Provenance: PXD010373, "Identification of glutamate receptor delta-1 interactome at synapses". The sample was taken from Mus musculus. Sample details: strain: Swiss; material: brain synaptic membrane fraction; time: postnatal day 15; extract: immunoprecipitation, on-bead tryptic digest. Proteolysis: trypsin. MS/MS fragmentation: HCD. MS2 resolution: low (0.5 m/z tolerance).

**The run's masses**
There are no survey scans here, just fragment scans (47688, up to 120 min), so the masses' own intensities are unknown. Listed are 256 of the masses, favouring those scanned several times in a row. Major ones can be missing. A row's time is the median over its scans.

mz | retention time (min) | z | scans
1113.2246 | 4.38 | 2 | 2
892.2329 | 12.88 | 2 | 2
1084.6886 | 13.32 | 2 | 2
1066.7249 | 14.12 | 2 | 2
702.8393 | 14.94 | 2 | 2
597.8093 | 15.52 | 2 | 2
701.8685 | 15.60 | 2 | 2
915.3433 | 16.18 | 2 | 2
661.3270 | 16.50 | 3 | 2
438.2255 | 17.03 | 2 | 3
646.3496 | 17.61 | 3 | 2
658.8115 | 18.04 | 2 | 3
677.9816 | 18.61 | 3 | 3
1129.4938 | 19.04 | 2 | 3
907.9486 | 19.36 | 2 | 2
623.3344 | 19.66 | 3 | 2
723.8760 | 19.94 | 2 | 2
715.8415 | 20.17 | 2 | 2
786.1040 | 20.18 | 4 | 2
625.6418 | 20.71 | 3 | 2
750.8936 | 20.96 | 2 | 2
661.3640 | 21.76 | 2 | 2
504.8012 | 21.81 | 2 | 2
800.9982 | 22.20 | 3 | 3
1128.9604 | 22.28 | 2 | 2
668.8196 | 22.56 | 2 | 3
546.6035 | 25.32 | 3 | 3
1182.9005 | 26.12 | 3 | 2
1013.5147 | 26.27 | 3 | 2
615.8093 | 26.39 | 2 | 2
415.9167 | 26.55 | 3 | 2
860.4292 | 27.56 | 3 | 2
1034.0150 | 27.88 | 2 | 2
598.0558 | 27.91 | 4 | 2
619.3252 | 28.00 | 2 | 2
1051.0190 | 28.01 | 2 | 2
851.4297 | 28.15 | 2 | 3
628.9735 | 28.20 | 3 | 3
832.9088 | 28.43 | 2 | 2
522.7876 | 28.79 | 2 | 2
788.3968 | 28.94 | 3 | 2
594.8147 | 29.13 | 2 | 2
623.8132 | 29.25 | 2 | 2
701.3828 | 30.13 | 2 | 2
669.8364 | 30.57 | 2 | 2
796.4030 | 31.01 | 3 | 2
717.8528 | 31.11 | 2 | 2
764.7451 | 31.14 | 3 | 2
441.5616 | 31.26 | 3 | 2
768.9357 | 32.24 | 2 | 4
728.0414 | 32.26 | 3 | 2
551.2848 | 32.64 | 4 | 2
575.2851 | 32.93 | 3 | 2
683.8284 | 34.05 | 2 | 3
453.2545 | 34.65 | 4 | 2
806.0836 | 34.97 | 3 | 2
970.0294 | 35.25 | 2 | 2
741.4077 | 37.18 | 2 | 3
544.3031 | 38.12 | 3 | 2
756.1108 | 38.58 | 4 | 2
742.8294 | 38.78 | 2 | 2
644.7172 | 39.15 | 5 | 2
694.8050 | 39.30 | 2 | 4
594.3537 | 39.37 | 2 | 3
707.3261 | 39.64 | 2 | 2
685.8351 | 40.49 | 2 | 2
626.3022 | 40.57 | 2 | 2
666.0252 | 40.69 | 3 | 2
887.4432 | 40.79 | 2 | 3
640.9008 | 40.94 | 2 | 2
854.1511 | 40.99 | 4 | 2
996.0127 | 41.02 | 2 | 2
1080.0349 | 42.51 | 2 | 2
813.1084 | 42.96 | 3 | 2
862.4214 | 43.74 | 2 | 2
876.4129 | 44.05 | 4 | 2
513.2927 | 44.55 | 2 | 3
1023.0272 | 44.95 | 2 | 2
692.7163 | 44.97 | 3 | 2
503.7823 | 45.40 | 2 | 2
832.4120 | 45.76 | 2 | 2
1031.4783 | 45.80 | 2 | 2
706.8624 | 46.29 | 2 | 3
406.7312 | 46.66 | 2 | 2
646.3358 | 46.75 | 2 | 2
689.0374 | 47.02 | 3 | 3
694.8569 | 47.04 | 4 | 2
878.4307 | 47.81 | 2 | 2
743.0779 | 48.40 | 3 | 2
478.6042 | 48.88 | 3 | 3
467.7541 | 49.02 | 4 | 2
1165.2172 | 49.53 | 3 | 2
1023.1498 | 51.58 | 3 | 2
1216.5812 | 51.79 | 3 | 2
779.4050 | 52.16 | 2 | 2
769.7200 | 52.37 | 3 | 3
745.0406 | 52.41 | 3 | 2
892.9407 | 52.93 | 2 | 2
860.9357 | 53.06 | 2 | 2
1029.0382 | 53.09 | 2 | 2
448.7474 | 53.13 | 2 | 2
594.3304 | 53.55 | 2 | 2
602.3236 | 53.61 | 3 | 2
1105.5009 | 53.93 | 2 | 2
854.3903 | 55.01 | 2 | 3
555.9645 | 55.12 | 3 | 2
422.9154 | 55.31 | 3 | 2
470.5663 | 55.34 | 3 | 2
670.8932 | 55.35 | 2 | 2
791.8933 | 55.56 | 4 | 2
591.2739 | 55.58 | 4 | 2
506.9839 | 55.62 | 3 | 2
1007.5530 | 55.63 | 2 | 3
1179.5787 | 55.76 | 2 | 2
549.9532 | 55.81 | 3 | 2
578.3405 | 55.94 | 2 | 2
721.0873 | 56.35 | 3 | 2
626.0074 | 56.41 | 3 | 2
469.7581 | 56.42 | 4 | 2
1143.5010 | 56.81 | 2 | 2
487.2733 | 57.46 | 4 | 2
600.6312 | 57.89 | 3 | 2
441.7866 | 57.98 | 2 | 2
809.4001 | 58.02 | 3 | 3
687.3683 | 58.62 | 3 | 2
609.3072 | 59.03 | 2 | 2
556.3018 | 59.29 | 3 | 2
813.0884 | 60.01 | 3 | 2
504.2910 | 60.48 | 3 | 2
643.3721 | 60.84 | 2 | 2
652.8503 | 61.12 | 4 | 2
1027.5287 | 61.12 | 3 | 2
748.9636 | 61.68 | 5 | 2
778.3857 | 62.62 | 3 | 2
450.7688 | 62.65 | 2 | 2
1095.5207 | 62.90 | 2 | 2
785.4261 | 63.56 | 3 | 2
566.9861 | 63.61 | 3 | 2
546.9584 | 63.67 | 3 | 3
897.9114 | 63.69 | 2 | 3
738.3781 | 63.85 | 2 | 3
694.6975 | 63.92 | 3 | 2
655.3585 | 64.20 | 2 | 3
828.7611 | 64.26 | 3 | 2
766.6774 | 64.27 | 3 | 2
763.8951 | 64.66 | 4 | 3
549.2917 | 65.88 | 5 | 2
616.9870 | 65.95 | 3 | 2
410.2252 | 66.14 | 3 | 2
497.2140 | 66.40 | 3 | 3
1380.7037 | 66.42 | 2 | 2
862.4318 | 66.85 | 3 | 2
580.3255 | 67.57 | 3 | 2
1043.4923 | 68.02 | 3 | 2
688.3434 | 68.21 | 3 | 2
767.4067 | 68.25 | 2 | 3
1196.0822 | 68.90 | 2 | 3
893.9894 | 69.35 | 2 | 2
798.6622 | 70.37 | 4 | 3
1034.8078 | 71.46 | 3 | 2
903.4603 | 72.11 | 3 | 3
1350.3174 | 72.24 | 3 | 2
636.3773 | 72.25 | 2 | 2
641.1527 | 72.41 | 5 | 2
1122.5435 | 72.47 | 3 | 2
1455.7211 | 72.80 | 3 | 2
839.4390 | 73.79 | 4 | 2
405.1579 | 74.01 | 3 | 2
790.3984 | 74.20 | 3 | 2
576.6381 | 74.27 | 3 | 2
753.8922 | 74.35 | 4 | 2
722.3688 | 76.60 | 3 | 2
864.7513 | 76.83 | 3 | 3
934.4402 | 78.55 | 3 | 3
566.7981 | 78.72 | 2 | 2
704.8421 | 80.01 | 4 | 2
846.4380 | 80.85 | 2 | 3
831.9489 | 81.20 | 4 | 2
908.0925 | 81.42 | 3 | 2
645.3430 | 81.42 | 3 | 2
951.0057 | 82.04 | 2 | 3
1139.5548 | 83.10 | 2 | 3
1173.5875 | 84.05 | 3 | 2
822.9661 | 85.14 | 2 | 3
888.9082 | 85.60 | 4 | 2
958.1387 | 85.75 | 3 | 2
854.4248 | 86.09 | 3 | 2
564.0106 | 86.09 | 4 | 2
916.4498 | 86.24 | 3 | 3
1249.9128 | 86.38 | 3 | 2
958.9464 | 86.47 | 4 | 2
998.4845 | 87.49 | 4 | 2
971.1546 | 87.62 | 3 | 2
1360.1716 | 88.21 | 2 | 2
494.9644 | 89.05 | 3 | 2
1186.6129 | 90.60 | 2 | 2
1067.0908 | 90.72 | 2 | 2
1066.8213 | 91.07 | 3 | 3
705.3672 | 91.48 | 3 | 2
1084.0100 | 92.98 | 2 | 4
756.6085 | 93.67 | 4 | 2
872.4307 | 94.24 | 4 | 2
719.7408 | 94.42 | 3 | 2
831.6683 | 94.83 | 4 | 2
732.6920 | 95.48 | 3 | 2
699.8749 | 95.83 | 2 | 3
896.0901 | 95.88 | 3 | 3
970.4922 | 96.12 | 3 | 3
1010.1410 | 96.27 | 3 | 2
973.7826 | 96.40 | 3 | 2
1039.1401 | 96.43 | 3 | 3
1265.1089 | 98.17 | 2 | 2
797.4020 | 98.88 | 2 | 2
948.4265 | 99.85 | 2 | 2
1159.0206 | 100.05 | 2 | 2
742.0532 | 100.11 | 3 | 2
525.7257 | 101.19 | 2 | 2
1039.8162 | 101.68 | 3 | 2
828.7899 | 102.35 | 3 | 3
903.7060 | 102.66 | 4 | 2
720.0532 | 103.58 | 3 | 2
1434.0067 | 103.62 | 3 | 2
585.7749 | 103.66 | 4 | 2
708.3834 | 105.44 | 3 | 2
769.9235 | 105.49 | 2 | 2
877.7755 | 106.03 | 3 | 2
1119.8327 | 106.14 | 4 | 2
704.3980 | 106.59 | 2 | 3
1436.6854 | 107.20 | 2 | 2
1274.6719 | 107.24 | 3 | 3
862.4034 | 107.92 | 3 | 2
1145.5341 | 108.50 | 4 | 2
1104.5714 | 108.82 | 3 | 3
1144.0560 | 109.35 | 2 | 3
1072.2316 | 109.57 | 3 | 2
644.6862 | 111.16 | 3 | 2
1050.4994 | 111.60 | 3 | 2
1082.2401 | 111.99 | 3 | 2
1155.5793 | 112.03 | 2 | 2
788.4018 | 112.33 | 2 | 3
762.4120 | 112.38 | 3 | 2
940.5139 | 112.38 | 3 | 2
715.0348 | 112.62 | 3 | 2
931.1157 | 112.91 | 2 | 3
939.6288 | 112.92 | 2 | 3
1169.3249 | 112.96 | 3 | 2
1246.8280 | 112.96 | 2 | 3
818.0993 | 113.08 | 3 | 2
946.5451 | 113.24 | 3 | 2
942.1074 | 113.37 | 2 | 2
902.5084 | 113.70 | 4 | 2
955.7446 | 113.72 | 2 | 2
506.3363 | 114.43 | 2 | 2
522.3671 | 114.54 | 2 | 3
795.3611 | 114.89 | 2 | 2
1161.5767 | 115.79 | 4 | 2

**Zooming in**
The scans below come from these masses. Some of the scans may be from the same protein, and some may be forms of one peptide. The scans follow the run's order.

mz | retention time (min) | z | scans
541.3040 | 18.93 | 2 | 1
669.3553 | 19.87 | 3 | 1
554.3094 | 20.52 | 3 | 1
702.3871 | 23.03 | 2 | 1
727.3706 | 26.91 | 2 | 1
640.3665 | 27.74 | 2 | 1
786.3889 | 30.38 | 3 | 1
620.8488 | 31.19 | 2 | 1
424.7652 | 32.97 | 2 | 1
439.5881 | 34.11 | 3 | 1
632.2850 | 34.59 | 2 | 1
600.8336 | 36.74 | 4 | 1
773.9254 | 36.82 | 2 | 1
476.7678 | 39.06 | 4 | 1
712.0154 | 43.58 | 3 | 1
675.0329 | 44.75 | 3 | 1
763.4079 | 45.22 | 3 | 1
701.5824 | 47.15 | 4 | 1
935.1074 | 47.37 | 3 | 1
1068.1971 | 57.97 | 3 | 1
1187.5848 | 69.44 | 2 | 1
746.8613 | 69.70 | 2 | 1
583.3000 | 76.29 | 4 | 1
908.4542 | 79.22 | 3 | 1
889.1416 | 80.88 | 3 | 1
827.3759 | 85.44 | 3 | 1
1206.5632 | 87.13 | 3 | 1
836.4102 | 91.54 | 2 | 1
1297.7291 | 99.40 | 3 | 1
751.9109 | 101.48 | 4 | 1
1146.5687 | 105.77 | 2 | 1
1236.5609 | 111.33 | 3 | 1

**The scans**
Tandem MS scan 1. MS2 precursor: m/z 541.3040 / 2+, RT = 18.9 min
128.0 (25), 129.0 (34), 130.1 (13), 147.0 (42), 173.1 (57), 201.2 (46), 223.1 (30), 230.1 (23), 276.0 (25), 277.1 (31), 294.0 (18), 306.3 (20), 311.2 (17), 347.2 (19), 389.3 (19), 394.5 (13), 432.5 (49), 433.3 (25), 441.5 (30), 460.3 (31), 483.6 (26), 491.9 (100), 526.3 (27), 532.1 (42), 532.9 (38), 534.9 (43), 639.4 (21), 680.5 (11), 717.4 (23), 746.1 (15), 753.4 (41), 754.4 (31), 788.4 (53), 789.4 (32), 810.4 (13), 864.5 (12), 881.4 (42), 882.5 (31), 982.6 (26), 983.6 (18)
First choice: VTQNIHIEK
Confidence: almost certain
Labelled peaks:
129.0  y1-H2O
147.0  y1
173.1  a2
201.2  b2
276.0  y2
311.2  b3-H2O
347.2  b6++
389.3  y3
441.5  y7++
491.9  y8++
526.3  y4
532.1  parent-H2O++
639.4  y5
753.4  y6
788.4  b7-H2O
789.4  b7-H2O M+1
881.4  y7
982.6  y8
983.6  y8 M+1

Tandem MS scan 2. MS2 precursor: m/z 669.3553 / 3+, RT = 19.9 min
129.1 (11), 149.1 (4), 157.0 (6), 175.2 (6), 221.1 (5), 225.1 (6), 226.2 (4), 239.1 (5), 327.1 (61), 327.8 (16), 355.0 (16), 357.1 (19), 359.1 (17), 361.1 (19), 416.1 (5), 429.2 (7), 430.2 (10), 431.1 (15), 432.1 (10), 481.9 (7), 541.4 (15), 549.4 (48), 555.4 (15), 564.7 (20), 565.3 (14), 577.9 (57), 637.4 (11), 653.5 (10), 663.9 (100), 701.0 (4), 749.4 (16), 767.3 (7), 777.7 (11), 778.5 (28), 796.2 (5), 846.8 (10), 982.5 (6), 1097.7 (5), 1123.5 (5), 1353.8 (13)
First choice: RRGAPDLPVNQEEKPGSR
Confidence: highly likely
Labelled peaks:
129.1  a1
175.2  y1
221.1  b4++
327.1  b6++
416.1  y4
481.9  b9++
565.3  y16+++
653.5  b6
749.4  b7-NH3
796.2  b14++
1353.8  y12

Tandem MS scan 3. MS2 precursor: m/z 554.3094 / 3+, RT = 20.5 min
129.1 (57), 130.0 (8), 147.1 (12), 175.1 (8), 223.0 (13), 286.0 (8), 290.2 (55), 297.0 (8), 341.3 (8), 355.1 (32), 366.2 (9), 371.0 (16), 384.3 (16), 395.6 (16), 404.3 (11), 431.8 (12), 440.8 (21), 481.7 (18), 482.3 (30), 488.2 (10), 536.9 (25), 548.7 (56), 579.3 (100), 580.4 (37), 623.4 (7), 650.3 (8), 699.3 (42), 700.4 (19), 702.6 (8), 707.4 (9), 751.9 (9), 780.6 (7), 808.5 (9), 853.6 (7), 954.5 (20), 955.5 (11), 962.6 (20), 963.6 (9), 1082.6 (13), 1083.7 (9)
First choice: TRSPEQPGTKPPLPR
Confidence: almost certain
Labelled peaks:
175.1  y1
290.2  y5++
341.3  b6-H2O++
481.7  y9++
482.3  y4
536.9  y10-H2O++
548.7  parent-H2O+++
579.3  y5
580.4  y5 M+1
699.3  b6
700.4  b6 M+1
702.6  y13++
707.4  y6
780.6  y14++
808.5  y7
853.6  b8
954.5  b9
955.5  b9 M+1
962.6  y9
963.6  y9 M+1
1082.6  b10
1083.7  b10 M+1

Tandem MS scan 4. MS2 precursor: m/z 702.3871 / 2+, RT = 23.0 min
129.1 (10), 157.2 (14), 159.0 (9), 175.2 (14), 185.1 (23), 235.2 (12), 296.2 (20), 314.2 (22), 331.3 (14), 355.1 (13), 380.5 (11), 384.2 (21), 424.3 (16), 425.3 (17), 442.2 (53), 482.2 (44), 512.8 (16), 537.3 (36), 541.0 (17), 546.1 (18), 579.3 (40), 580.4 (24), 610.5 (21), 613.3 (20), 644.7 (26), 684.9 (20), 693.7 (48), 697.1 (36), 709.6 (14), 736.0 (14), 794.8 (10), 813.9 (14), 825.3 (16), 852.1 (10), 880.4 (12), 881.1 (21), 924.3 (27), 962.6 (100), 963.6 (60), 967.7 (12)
Relative to scan 3, this peptide measures about 257.15 Da lighter. Shared peaks include that scan's y1, y4, y5 and y9. Shifted by that mass: that scan's b6 to 442.2 (b4 here), b9 to 697.1 (b7 here), b10 to 825.3 (b8 here).
First choice: SPEQPGTKPPLPR
Confidence: almost certain
Labelled peaks:
157.2  a2 or y1-H2O
175.2  y1
185.1  b2
296.2  b3-H2O
314.2  b3
424.3  b4-H2O
425.3  b4-NH3
442.2  b4
482.2  y4
546.1  y10++
579.3  y5
610.5  y11++
693.7  parent-H2O++
697.1  b7
825.3  b8
962.6  y9
963.6  y9 M+1

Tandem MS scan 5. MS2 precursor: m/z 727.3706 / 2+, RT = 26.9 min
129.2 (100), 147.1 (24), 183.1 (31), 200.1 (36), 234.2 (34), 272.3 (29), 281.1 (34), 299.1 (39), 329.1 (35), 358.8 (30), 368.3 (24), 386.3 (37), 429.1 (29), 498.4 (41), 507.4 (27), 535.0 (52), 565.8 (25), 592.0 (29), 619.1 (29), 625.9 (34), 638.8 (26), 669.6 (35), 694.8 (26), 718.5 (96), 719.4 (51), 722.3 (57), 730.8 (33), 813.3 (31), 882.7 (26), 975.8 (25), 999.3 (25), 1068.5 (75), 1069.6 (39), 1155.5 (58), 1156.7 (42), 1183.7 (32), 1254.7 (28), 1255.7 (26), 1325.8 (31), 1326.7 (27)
First choice: KAVSPENMVTYSK
Confidence: almost certain
Labelled peaks:
129.2  y1-H2O
147.1  y1
183.1  b2-NH3
200.1  b2
234.2  y2
281.1  b3-H2O
299.1  b3
368.3  b4-H2O
386.3  b4
429.1  b8++
498.4  y4
535.0  y9++
619.1  y11-H2O++
718.5  parent-H2O++
1068.5  y9
1069.6  y9 M+1
1155.5  y10
1156.7  y10 M+1
1254.7  y11
1255.7  y11 M+1
1325.8  y12
1326.7  y12 M+1

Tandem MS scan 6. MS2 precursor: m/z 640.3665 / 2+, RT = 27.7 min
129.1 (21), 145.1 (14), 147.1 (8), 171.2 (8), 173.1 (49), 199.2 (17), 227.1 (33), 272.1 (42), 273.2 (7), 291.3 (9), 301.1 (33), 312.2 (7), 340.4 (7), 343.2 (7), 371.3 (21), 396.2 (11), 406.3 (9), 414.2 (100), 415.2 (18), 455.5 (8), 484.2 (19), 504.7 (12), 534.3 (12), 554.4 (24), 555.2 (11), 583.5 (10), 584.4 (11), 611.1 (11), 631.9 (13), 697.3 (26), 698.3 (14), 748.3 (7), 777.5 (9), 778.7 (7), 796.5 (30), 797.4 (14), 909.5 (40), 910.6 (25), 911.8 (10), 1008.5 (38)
First choice: TAVVLVYKDGSK
Confidence: almost certain
Labelled peaks:
129.1  y1-H2O
145.1  a2
147.1  y1
173.1  b2
272.1  b3
291.3  y3
340.4  y6-H2O++
343.2  a4
371.3  b4
406.3  y4
455.5  y8++
484.2  b5
504.7  y9++
534.3  y5
554.4  y10++
583.5  b6
697.3  y6
698.3  y6 M+1
796.5  y7
797.4  y7 M+1
909.5  y8
910.6  y8 M+1
1008.5  y9

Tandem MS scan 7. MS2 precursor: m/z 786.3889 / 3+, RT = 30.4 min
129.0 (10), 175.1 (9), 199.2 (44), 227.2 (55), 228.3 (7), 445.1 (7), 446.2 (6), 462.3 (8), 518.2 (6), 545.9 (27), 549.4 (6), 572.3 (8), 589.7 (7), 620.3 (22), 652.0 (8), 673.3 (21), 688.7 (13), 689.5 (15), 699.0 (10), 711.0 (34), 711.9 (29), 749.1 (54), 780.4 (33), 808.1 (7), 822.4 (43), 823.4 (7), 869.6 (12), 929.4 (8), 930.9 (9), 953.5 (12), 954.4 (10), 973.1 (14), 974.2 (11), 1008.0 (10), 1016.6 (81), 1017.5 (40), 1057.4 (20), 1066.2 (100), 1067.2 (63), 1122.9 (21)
First choice: ILVSSSRPQSPDHMSDASISSR
Confidence: almost certain
Labelled peaks:
175.1  y1
199.2  a2
227.2  b2
445.1  y4-NH3
462.3  y4
545.9  y10++
549.4  y5
620.3  y6
652.0  y12++
711.0  y20+++
749.1  y21+++
780.4  parent-H2O+++
808.1  y15++
822.4  y8
823.4  y8 M+1
869.6  b16++
929.4  y17++
953.5  y9
973.1  y18++
1016.6  y19++
1057.4  y20-NH3++ or y20-H2O++
1066.2  y20++
1122.9  y21++

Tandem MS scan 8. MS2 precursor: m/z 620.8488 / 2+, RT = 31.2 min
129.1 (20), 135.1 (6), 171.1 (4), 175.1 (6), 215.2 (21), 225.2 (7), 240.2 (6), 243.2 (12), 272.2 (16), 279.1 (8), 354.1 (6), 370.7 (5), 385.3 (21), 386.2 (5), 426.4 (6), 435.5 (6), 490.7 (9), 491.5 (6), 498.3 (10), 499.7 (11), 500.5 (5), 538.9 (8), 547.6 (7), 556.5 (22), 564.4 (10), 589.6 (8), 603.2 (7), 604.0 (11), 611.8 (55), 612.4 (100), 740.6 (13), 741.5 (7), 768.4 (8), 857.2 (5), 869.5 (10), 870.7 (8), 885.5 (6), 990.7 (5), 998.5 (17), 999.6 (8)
First choice: ELEEKNILPR
Confidence: almost certain
Labelled peaks:
175.1  y1
215.2  a2
225.2  b2-H2O
243.2  b2
272.2  y2
354.1  b3-H2O
370.7  y6++
385.3  y3
386.2  y3 M+1
426.4  y7-H2O++
435.5  y7++
498.3  y4
499.7  y8++
556.5  y9++
611.8  parent-H2O++
612.4  y5
740.6  y6
741.5  y6 M+1
869.5  y7
998.5  y8
999.6  y8 M+1

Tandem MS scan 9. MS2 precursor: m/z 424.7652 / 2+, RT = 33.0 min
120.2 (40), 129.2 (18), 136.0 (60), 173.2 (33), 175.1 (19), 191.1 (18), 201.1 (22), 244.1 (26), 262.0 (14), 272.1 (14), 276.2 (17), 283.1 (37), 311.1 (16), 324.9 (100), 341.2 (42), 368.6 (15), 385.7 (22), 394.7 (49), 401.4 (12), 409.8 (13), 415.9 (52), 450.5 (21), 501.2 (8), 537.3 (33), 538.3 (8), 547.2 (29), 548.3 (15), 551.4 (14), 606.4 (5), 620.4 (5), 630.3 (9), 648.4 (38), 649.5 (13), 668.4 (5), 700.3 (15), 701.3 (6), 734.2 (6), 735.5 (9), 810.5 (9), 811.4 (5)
First choice: LSPPLPPK
Confidence: almost certain
Labelled peaks:
129.2  y1-H2O
173.2  a2
201.1  b2
244.1  y2
276.2  y5++
324.9  y6++
341.2  y3
415.9  parent-H2O++
551.4  y5
648.4  y6
649.5  y6 M+1
735.5  y7

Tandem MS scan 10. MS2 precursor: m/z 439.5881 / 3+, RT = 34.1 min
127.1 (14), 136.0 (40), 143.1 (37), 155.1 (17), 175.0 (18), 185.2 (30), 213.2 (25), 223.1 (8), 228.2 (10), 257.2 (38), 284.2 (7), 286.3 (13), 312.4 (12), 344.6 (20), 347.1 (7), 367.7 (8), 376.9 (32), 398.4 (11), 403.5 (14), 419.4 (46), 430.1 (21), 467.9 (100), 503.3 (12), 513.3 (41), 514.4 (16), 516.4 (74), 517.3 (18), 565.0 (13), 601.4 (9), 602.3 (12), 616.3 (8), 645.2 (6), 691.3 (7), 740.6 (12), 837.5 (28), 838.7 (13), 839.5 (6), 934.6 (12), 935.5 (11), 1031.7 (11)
First choice: MGPPPPGGLPIKR
Confidence: almost certain
Labelled peaks:
175.0  y1
257.2  y4++
286.3  b3 or y2-NH3
312.4  y9+++
344.6  y10+++
376.9  y11+++
398.4  y3-H2O
419.4  y8++
467.9  y9++
513.3  y4
514.4  y4 M+1
516.4  y10++
565.0  y11++
616.3  b7-H2O
691.3  b8
740.6  y7
837.5  y8
838.7  y8 M+1
934.6  y9
1031.7  y10

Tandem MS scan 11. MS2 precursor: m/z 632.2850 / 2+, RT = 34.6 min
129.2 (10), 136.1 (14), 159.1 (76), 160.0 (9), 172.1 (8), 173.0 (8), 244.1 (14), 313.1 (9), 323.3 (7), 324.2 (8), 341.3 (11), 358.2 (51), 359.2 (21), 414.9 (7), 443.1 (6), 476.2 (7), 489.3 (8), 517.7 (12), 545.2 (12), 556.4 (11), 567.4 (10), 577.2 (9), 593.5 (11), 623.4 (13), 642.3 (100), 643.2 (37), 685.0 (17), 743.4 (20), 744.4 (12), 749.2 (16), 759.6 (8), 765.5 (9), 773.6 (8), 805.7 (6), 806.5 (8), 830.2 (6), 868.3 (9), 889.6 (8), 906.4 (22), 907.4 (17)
First choice: NGWYTPPKEDG
Confidence: almost certain
Labelled peaks:
136.1  immonium Y
159.1  immonium W
172.1  b2
173.0  y2-H2O
358.2  b3
545.2  y5
623.4  parent-H2O++
642.3  y6
643.2  y6 M+1
743.4  y7
744.4  y7 M+1
906.4  y8

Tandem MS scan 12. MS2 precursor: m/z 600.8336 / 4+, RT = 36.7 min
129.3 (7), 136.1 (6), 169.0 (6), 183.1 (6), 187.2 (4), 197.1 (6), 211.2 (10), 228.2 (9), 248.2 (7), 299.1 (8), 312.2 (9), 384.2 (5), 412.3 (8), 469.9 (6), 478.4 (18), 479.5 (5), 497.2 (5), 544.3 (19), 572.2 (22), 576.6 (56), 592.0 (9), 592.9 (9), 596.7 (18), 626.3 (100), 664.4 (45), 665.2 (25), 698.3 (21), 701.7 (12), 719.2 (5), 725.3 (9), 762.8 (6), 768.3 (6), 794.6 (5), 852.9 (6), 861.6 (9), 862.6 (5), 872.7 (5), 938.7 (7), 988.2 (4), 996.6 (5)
First choice: GGLALLPKDEQSHVGAAPALRGSR
Confidence: highly likely
Labelled peaks:
228.2  b3
299.1  b4
384.2  a5
412.3  b5
478.4  y10++
626.3  y18+++
701.7  y20+++
725.3  y21+++

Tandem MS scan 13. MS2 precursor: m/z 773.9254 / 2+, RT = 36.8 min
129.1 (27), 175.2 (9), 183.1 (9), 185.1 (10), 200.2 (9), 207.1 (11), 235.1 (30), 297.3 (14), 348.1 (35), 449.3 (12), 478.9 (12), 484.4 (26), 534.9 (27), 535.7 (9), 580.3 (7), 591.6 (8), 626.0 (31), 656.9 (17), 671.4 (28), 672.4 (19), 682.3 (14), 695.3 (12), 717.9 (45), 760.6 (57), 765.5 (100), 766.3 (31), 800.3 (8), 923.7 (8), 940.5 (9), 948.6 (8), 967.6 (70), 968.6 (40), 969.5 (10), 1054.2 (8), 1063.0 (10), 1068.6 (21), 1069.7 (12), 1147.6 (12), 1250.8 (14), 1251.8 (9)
First choice: SFLMTPAKPAVTQR
Confidence: highly likely
Labelled peaks:
175.2  y1
207.1  a2
235.1  b2
348.1  b3
484.4  y9++
534.9  y10++
580.3  b5
591.6  y11-H2O++
656.9  y12++
671.4  y6
967.6  y9
968.6  y9 M+1
1068.6  y10
1069.7  y10 M+1

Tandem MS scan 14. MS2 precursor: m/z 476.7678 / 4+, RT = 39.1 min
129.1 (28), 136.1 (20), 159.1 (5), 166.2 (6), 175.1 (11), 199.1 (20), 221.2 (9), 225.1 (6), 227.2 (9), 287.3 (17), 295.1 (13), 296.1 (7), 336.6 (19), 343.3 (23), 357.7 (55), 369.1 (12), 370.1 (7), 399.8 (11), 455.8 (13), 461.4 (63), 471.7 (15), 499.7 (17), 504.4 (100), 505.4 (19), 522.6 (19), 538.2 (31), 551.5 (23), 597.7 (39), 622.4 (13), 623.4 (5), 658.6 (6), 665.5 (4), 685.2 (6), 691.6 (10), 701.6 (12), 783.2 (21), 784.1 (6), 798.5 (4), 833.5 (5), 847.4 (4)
First choice: LPEYSAHVPAGGRAPLLR
Confidence: almost certain
Labelled peaks:
136.1  immonium Y
175.1  y1
336.6  y10+++
399.8  b7++
455.8  y9++
504.4  y10++
522.6  y15+++
551.5  y5-H2O
597.7  y17+++
622.4  y12++
701.6  y14++
783.2  y15++
798.5  b7
847.4  y16++

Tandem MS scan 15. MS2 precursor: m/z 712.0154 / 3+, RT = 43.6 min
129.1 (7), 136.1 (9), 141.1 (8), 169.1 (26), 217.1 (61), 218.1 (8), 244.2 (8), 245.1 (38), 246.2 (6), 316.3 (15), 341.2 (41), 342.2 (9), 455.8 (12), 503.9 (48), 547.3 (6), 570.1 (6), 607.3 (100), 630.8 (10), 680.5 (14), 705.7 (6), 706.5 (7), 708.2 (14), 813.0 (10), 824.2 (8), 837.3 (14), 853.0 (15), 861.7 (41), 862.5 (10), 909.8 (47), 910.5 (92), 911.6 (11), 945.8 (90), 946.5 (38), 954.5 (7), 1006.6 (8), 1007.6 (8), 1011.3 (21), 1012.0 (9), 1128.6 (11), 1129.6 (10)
First choice: IMAPPERDMSPPEGDVAPPK
Confidence: almost certain
Labelled peaks:
129.1  y1-H2O
217.1  a2
244.2  y2
245.1  b2
316.3  b3
341.2  y3
503.9  y10++
547.3  y11++
607.3  y17+++
630.8  y18+++
706.5  parent-H2O+++
861.7  y16++
909.8  y9 or y17++
910.5  b8
911.6  b8 M+1
945.8  y18++
1006.6  y10
1011.3  y19++
1128.6  b10

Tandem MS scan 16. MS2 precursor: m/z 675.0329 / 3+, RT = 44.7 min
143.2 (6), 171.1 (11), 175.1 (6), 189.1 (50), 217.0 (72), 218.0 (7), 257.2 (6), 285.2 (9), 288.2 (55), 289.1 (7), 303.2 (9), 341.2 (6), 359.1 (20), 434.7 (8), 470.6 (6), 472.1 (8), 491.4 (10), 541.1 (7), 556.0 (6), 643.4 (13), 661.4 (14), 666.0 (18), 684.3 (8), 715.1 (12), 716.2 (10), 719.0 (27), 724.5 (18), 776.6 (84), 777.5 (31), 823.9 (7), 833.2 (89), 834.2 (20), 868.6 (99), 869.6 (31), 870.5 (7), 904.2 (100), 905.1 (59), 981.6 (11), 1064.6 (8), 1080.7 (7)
First choice: SEAALDDLQVLPKPQDRK
Confidence: almost certain
Labelled peaks:
189.1  a2
217.0  b2
285.2  y2-H2O
288.2  b3
303.2  y2
341.2  b4-H2O
359.1  b4
434.7  y7++
491.4  y8++
541.1  y9++
556.0  y14+++
643.4  y5
661.4  y11++
684.3  b7-H2O
719.0  y12++
776.6  y13++
823.9  y14-H2O++
833.2  y14++
868.6  y15++ or y7
904.2  y16++
981.6  y8
1080.7  y9

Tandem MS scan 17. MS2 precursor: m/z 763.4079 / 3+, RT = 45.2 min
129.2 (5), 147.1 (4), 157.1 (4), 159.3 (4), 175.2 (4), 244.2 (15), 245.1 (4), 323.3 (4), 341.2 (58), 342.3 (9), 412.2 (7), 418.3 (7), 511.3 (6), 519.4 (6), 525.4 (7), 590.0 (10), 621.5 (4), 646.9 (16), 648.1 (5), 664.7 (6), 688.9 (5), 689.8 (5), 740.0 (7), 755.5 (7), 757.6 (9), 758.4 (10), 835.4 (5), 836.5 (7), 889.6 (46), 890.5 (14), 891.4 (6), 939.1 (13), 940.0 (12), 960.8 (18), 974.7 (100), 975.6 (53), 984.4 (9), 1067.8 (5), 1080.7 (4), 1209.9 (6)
First choice: RIIAPPERDMLPSEGDVAPPK
Confidence: highly likely
Labelled peaks:
147.1  y1
244.2  y2
323.3  y3-H2O
341.2  y3
412.2  y4
511.3  y5
590.0  b10++
646.9  b11++
757.6  parent-H2O+++
889.6  b16++
939.1  b17++
974.7  b18++

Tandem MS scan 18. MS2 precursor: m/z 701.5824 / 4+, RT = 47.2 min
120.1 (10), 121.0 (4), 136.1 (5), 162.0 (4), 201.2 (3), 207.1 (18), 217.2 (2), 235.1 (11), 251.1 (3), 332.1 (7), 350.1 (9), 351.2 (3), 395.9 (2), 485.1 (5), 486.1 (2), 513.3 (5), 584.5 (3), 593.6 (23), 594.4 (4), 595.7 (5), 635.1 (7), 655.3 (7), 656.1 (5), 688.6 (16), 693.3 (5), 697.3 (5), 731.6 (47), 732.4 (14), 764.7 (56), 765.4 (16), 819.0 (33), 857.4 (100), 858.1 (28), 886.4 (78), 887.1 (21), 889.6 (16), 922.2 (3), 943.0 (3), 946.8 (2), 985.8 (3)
First choice: FSDYVEVADAQDYDRRADKPWTR
Confidence: almost certain
Labelled peaks:
120.1  immonium F
136.1  immonium Y
207.1  a2
217.2  b2-H2O
235.1  b2
332.1  b3-H2O
350.1  b3
351.2  b3 M+1
513.3  b4
593.6  y9++ or y14+++
688.6  y17+++
697.3  parent-H2O++++
731.6  y18+++
764.7  y19+++
819.0  y20+++
857.4  y21+++
886.4  y22+++
889.6  y14++

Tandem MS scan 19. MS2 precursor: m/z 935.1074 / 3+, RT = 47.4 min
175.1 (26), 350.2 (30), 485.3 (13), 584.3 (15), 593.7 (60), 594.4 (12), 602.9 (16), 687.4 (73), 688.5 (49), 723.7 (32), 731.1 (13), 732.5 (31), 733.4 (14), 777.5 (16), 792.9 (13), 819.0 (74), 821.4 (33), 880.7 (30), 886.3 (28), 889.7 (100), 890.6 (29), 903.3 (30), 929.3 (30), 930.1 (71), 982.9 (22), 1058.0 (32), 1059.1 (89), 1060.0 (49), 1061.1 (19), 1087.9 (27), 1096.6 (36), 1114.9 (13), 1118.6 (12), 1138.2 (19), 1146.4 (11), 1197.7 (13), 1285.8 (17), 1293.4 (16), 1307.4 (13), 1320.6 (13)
The same neutral mass as scan 18, at another charge and at about the same time. Recurring here: scan 18's b3, y14++, y20+++ and y22+++.
First choice: FSDYVEVADAQDYDRRADKPWTR
Confidence: highly likely
Labelled peaks:
175.1  y1
350.2  b3
485.3  a4
593.7  y14+++ or y9++
687.4  y5
732.5  y11++
819.0  y20+++
886.3  y22+++
889.7  y14++
929.3  parent-H2O+++
982.9  y16++
1059.1  b18++
1096.6  y18++
1146.4  y19++

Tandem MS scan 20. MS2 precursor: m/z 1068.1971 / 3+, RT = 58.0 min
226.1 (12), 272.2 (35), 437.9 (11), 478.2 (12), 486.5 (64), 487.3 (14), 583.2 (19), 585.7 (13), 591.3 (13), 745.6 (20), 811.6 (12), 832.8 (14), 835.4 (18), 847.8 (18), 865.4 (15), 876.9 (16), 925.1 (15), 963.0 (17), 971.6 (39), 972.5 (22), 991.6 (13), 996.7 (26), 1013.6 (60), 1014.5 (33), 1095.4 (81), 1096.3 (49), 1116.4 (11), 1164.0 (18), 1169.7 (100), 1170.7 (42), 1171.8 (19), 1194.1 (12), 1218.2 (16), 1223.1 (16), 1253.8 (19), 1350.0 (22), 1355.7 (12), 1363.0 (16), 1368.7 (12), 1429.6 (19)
First choice: LSNQGAEKGQPPAATGPGADGQPTPPWITMAR selected as M+1
Confidence: more likely than not
Not ruled out: LSNQGAEKGQPPAATGPGADGQ[+0.9840]PTPPWITMAR (less likely)
The extra dalton could be deamidation or an isotope peak.
Labelled peaks, assuming the first:
437.9  y7++
478.2  y4
486.5  y8++
585.7  y10++
591.3  y5
745.6  b16-H2O++
847.8  y16++
876.9  y17++
971.6  y8
972.5  y8 M+1
1013.6  b10
1014.5  b10 M+1
1095.4  y22++
1116.4  b24++
1169.7  y10
1170.7  y10 M+1
1363.0  b28++

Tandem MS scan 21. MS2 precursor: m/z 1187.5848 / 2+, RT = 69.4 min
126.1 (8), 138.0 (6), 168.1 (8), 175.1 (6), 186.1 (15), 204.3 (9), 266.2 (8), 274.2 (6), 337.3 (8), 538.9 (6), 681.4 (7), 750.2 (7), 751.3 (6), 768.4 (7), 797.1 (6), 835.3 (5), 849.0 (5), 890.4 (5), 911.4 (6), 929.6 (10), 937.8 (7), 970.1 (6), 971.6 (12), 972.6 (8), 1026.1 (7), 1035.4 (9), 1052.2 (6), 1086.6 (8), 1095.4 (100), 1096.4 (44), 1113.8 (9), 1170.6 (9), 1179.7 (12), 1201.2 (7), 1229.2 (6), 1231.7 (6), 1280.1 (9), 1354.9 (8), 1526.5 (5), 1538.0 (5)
First choice: GQPPAATGPGADGQPTPPWITMAR
Confidence: about even
Labelled peaks:
168.1  b2-H2O
175.1  y1
186.1  b2
266.2  b3-NH3
971.6  y8
972.6  y8 M+1
1095.4  y22++
1354.9  y12

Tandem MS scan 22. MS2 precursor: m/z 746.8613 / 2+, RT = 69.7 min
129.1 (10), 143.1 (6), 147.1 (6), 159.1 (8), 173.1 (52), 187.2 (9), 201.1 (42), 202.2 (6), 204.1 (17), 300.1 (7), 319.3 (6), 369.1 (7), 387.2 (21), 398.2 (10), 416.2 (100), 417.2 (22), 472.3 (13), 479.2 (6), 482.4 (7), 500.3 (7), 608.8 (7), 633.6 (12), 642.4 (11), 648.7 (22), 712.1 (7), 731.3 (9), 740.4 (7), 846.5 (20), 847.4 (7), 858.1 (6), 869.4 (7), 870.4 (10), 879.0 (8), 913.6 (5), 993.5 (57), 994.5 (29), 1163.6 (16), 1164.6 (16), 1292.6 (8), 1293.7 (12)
First choice: SLEGIFDDTVPDGK
Confidence: almost certain
Labelled peaks:
129.1  y1-H2O
147.1  y1
173.1  a2
187.2  y2-NH3
201.1  b2
204.1  y2
319.3  y3
369.1  b4-H2O
387.2  b4
398.2  y4-H2O
416.2  y4
417.2  y4 M+1
472.3  a5
482.4  b5-H2O
500.3  b5
731.3  y7
846.5  y8
847.4  y8 M+1
993.5  y9
994.5  y9 M+1
1163.6  y11
1292.6  y12

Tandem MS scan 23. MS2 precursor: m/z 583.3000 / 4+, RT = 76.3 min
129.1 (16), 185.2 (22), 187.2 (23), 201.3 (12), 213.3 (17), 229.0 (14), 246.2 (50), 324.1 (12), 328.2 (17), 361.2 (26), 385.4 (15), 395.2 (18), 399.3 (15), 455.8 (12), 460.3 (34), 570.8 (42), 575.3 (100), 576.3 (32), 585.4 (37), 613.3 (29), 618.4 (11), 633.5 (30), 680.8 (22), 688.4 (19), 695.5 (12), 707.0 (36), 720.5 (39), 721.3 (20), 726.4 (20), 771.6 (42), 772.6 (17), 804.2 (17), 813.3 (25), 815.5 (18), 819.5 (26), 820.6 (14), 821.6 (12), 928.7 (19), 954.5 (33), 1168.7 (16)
First choice: DAHALIYRDLPFETLDVDAR
Confidence: almost certain
Labelled peaks:
187.2  b2
246.2  y2
324.1  b3
361.2  y3
395.2  b4
460.3  y4
570.8  y14+++
575.3  y5
576.3  y5 M+1
633.5  b11++
688.4  y6
707.0  b12++
771.6  b13++
1168.7  b10

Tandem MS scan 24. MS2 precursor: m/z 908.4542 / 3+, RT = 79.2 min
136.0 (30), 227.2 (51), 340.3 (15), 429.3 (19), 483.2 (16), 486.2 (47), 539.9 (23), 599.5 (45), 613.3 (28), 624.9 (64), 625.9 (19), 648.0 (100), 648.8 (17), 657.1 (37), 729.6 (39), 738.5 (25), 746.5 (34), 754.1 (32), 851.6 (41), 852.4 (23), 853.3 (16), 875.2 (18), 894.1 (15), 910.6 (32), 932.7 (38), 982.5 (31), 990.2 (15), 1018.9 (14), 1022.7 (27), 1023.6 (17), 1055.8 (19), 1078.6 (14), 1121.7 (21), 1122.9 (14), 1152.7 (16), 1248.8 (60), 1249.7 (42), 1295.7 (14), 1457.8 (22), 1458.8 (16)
First choice: LTAFEHHEIFSYPEIYFLGPNAK
Confidence: highly likely
Labelled peaks:
136.0  immonium Y
429.3  y4
483.2  b8++
486.2  y5
539.9  b9++
599.5  y6
613.3  b10++
624.9  y11++
648.0  b11-H2O++
657.1  b11++
729.6  b12-H2O++
738.5  b12++
746.5  y7
851.6  b14++
1022.7  y9
1023.6  y9 M+1
1078.6  b9
1248.8  y11
1249.7  y11 M+1
1457.8  b12-H2O
1458.8  b12-H2O M+1

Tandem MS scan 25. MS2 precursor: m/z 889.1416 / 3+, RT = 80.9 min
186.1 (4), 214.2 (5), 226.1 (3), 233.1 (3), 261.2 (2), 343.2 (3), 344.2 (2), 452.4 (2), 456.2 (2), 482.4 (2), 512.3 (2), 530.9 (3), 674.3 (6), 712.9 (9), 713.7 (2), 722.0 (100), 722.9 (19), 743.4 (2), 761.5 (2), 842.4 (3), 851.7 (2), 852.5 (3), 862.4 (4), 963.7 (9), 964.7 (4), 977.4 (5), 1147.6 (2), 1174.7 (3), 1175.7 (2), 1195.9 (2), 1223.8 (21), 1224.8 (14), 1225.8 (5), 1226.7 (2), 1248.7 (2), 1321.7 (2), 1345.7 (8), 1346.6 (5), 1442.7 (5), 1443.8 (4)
First choice: KPLLPSLTLPYPPTGLDTSPGESER
Confidence: almost certain
Labelled peaks:
226.1  b2
452.4  b4
530.9  b10++
674.3  y6
712.9  y14-H2O++
722.0  y14++
743.4  y7-H2O
761.5  y7
862.4  y8
963.7  b9
964.7  b9 M+1
977.4  y9
1147.6  y11
1195.9  a11
1223.8  b11
1224.8  b11 M+1
1248.7  y12
1345.7  y13
1346.6  y13 M+1
1442.7  y14
1443.8  y14 M+1

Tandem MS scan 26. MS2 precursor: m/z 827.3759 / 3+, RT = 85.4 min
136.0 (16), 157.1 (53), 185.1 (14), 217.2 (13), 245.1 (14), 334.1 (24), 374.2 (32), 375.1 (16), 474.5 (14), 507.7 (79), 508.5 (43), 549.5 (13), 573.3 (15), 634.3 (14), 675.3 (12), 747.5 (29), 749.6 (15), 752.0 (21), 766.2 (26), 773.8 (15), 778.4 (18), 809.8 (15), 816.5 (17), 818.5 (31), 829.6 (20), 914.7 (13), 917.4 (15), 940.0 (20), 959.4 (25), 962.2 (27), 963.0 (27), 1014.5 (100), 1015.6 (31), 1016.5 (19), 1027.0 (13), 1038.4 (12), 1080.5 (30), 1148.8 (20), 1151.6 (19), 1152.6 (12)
First choice: AIPFEPYISMDAMPGMQDMHAK
Confidence: highly likely
Labelled peaks:
136.0  immonium Y
157.1  a2
185.1  b2
507.7  y9++
573.3  y10++
766.2  y20+++ or y14-H2O++
818.5  b7
917.4  y8
962.2  y17++
1014.5  y9
1015.6  y9 M+1
1148.8  y20++

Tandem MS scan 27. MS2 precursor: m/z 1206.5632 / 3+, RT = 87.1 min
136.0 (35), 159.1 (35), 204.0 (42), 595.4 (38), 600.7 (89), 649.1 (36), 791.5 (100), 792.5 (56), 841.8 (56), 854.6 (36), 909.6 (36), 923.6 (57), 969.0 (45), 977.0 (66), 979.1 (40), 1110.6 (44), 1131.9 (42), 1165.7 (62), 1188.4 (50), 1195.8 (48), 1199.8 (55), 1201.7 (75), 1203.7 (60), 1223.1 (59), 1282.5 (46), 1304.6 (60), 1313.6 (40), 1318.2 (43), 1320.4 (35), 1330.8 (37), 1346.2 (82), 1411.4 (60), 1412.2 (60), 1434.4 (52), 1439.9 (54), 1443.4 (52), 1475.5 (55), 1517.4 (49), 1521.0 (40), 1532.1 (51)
First choice: ASFSYGALESNDSISELYTPATLPVMQEEHSSR selected as M+1
Confidence: about even
Labelled peaks:
136.0  immonium Y
159.1  b2
791.5  y14++
923.6  y16++
1188.4  y21++
1199.8  y10
1346.2  y24++

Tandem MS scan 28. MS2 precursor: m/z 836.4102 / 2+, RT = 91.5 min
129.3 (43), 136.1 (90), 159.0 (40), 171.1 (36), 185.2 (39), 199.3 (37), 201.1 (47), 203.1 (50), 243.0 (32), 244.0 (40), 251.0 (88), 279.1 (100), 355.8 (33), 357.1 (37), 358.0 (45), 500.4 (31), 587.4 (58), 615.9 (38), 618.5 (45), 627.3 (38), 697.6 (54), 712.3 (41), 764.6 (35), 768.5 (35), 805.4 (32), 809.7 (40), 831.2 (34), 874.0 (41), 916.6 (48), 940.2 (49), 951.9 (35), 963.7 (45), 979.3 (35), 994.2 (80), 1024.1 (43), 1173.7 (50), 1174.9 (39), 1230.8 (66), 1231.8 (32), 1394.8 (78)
First choice: FMYGPLDMVALTGEK
Confidence: highly likely
Labelled peaks:
129.3  y1-H2O
136.1  immonium Y
279.1  b2
587.4  y11++
615.9  y12++
618.5  y6
697.6  y13++
963.7  y9
1173.7  y11
1230.8  y12
1231.8  y12 M+1

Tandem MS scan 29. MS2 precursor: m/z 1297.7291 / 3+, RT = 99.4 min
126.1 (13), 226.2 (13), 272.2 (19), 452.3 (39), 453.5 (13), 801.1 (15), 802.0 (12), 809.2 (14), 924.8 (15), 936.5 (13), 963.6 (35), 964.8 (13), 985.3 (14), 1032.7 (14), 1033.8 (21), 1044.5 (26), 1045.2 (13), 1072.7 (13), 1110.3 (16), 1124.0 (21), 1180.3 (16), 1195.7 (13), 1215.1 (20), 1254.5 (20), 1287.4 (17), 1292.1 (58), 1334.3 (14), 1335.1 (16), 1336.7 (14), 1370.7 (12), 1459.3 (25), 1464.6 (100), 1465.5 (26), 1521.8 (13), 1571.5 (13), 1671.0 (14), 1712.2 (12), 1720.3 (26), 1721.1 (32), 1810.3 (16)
First choice: KPLLPSLTLPYPPTGLDTSPGESERLIPVILPPEPR selected as M+1
Confidence: highly likely
Labelled peaks:
226.2  b2
272.2  y2
452.3  b4
453.5  b4 M+1
963.6  b9
964.8  b9 M+1
1032.7  a10
1044.5  y19++
1045.2  b20++
1195.7  a11
1334.3  y25++
1464.6  y27++
1571.5  y29++
1671.0  b16-H2O
1720.3  y32++
1810.3  b34++

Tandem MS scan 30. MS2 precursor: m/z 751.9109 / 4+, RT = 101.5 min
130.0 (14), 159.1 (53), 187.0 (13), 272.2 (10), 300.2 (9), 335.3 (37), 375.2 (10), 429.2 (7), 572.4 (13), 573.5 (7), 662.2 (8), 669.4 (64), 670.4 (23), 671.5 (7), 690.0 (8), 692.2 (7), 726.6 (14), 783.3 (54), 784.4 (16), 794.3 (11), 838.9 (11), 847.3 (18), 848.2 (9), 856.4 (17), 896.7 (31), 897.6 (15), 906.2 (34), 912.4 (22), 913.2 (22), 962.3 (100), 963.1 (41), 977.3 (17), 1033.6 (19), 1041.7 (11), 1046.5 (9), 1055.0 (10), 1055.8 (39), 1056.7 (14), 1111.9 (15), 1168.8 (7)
First choice: KEVADLSMGDLLLHTSVIWLNPPASLGK
Confidence: highly likely
Labelled peaks:
130.0  y1-NH3 or b2++
159.1  immonium W
187.0  y2-NH3
272.2  b5++
300.2  y3-NH3
335.3  y7++
572.4  y6
573.5  y6 M+1
669.4  y7
670.4  y7 M+1
692.2  y19+++
783.3  y8
784.4  y8 M+1
856.4  b8-H2O or b16++
896.7  y9
897.6  y9 M+1
962.3  b18++
1046.5  b10
1055.0  b19++
1111.9  b20++
1168.8  b21++

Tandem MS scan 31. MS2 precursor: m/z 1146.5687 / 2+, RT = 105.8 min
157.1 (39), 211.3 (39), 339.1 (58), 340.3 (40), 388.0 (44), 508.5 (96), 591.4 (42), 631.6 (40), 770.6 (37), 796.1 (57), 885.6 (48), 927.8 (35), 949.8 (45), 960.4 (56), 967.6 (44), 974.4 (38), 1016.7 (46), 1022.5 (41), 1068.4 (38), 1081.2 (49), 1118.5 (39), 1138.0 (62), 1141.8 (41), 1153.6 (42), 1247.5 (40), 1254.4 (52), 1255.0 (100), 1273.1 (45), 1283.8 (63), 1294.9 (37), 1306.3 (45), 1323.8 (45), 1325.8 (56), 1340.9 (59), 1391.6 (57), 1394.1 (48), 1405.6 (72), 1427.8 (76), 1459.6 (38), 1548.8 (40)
First choice: ENLFSFQTATTTMQAISVFR
Confidence: highly likely
Labelled peaks:
508.5  y4
591.4  b5
967.6  b8
1138.0  parent-H2O++
1153.6  y10
1325.8  y12

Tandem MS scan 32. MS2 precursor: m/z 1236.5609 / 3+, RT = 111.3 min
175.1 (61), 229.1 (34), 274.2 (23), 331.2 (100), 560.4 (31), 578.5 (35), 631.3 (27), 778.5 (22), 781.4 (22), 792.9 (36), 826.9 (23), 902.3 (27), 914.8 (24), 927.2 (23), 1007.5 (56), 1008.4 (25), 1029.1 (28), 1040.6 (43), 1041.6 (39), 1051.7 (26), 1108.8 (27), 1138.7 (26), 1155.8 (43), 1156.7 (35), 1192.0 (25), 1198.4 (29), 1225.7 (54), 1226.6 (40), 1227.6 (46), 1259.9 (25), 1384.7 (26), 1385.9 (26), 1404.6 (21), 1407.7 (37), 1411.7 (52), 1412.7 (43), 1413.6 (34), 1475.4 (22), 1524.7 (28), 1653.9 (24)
First choice: VFRDFDFLDVELEDGEELQGESMDNFNWGVR
Confidence: almost certain
Labelled peaks:
175.1  y1
229.1  b2-H2O
274.2  y2
331.2  y3
578.5  b9++
631.3  y5
778.5  y6
826.9  y14++
1007.5  y8
1008.4  y8 M+1
1040.6  b8
1138.7  y9
1155.8  b9
1156.7  b9 M+1
1225.7  y10
1226.6  y10 M+1
1227.6  y21++
1411.7  y12
1412.7  y12 M+1

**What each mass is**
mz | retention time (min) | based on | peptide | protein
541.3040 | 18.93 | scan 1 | VTQNIHIEK | Tiam1
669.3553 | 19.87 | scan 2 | RRGAPDLPVNQEEKPGSR | Cracdl
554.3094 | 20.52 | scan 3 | TRSPEQPGTKPPLPR | Cracdl
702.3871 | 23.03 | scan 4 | SPEQPGTKPPLPR | Cracdl
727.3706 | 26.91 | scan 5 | KAVSPENMVTYSK | Cd200
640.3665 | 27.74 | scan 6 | TAVVLVYKDGSK | Tiam1
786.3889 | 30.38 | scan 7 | ILVSSSRPQSPDHMSDASISSR | Cracdl
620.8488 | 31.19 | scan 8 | ELEEKNILPR | Phactr1
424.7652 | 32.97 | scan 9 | LSPPLPPK | Phactr1
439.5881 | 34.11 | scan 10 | MGPPPPGGLPIKR | Cracdl
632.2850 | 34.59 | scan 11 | NGWYTPPKEDG | Ube2q1 (or a close relative)
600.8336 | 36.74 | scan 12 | GGLALLPKDEQSHVGAAPALRGSR | Cracdl
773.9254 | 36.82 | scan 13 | SFLMTPAKPAVTQR | Cracdl
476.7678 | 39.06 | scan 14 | LPEYSAHVPAGGRAPLLR | Cracdl
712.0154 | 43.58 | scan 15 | IMAPPERDMSPPEGDVAPPK | Cracdl
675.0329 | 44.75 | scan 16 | SEAALDDLQVLPKPQDRK | Cracdl
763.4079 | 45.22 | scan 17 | RIIAPPERDMLPSEGDVAPPK | Cracdl
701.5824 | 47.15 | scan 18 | FSDYVEVADAQDYDRRADKPWTR | Phactr1
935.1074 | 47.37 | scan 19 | FSDYVEVADAQDYDRRADKPWTR | Phactr1
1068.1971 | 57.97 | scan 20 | LSNQGAEKGQPPAATGPGADGQPTPPWITMAR selected as M+1 (uncertain) | Cracdl
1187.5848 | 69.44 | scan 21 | GQPPAATGPGADGQPTPPWITMAR (uncertain) | Cracdl, if the peptide is right
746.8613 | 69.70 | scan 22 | SLEGIFDDTVPDGK | Tiam1
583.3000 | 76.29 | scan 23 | DAHALIYRDLPFETLDVDAR | Mrpl39
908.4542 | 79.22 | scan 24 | LTAFEHHEIFSYPEIYFLGPNAK | Dyrk2
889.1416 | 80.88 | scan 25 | KPLLPSLTLPYPPTGLDTSPGESER | Cracdl
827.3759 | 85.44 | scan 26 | AIPFEPYISMDAMPGMQDMHAK | Nipal3
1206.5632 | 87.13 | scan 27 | ASFSYGALESNDSISELYTPATLPVMQEEHSSR selected as M+1 (uncertain) | Nipal3, if the peptide is right
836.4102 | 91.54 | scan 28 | FMYGPLDMVALTGEK | Pitpnm3
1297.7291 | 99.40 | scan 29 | KPLLPSLTLPYPPTGLDTSPGESERLIPVILPPEPR selected as M+1 | Cracdl
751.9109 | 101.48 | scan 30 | KEVADLSMGDLLLHTSVIWLNPPASLGK | Tiam1
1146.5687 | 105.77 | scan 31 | ENLFSFQTATTTMQAISVFR | Nsmf
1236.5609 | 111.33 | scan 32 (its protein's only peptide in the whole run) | VFRDFDFLDVELEDGEELQGESMDNFNWGVR | Fry (rests on one peptide)

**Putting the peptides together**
- Scans 1, 6, 22 and 30: 4 peptides of Rho guanine nucleotide exchange factor TIAM1 (Tiam1, Q60610). These scans cover residues 726-739, 842-850, 1257-1284 and 1298-1309 of its 1591 residues.
- Scans 2, 3, 4, 7, 10, 12, 13, 14, 15, 16, 17, 20, 25 and 29: 14 peptides of Capping protein inhibiting regulator of actin like (Cracdl, E9Q3M9). These scans cover residues 134-146, 180-201, 476-496, 498-517, 804-821, 828-845, 926-949, 959-1009, 1013-1044, 1047-1064 and 1094-1107 of its 1175 residues. Scan 21 may belong here too.
- Scans 8, 9, 18 and 19: 3 peptides of Phosphatase and actin regulator 1 (Phactr1, Q2M3X8). These scans cover residues 236-243, 436-445 and 522-544 of its 580 residues.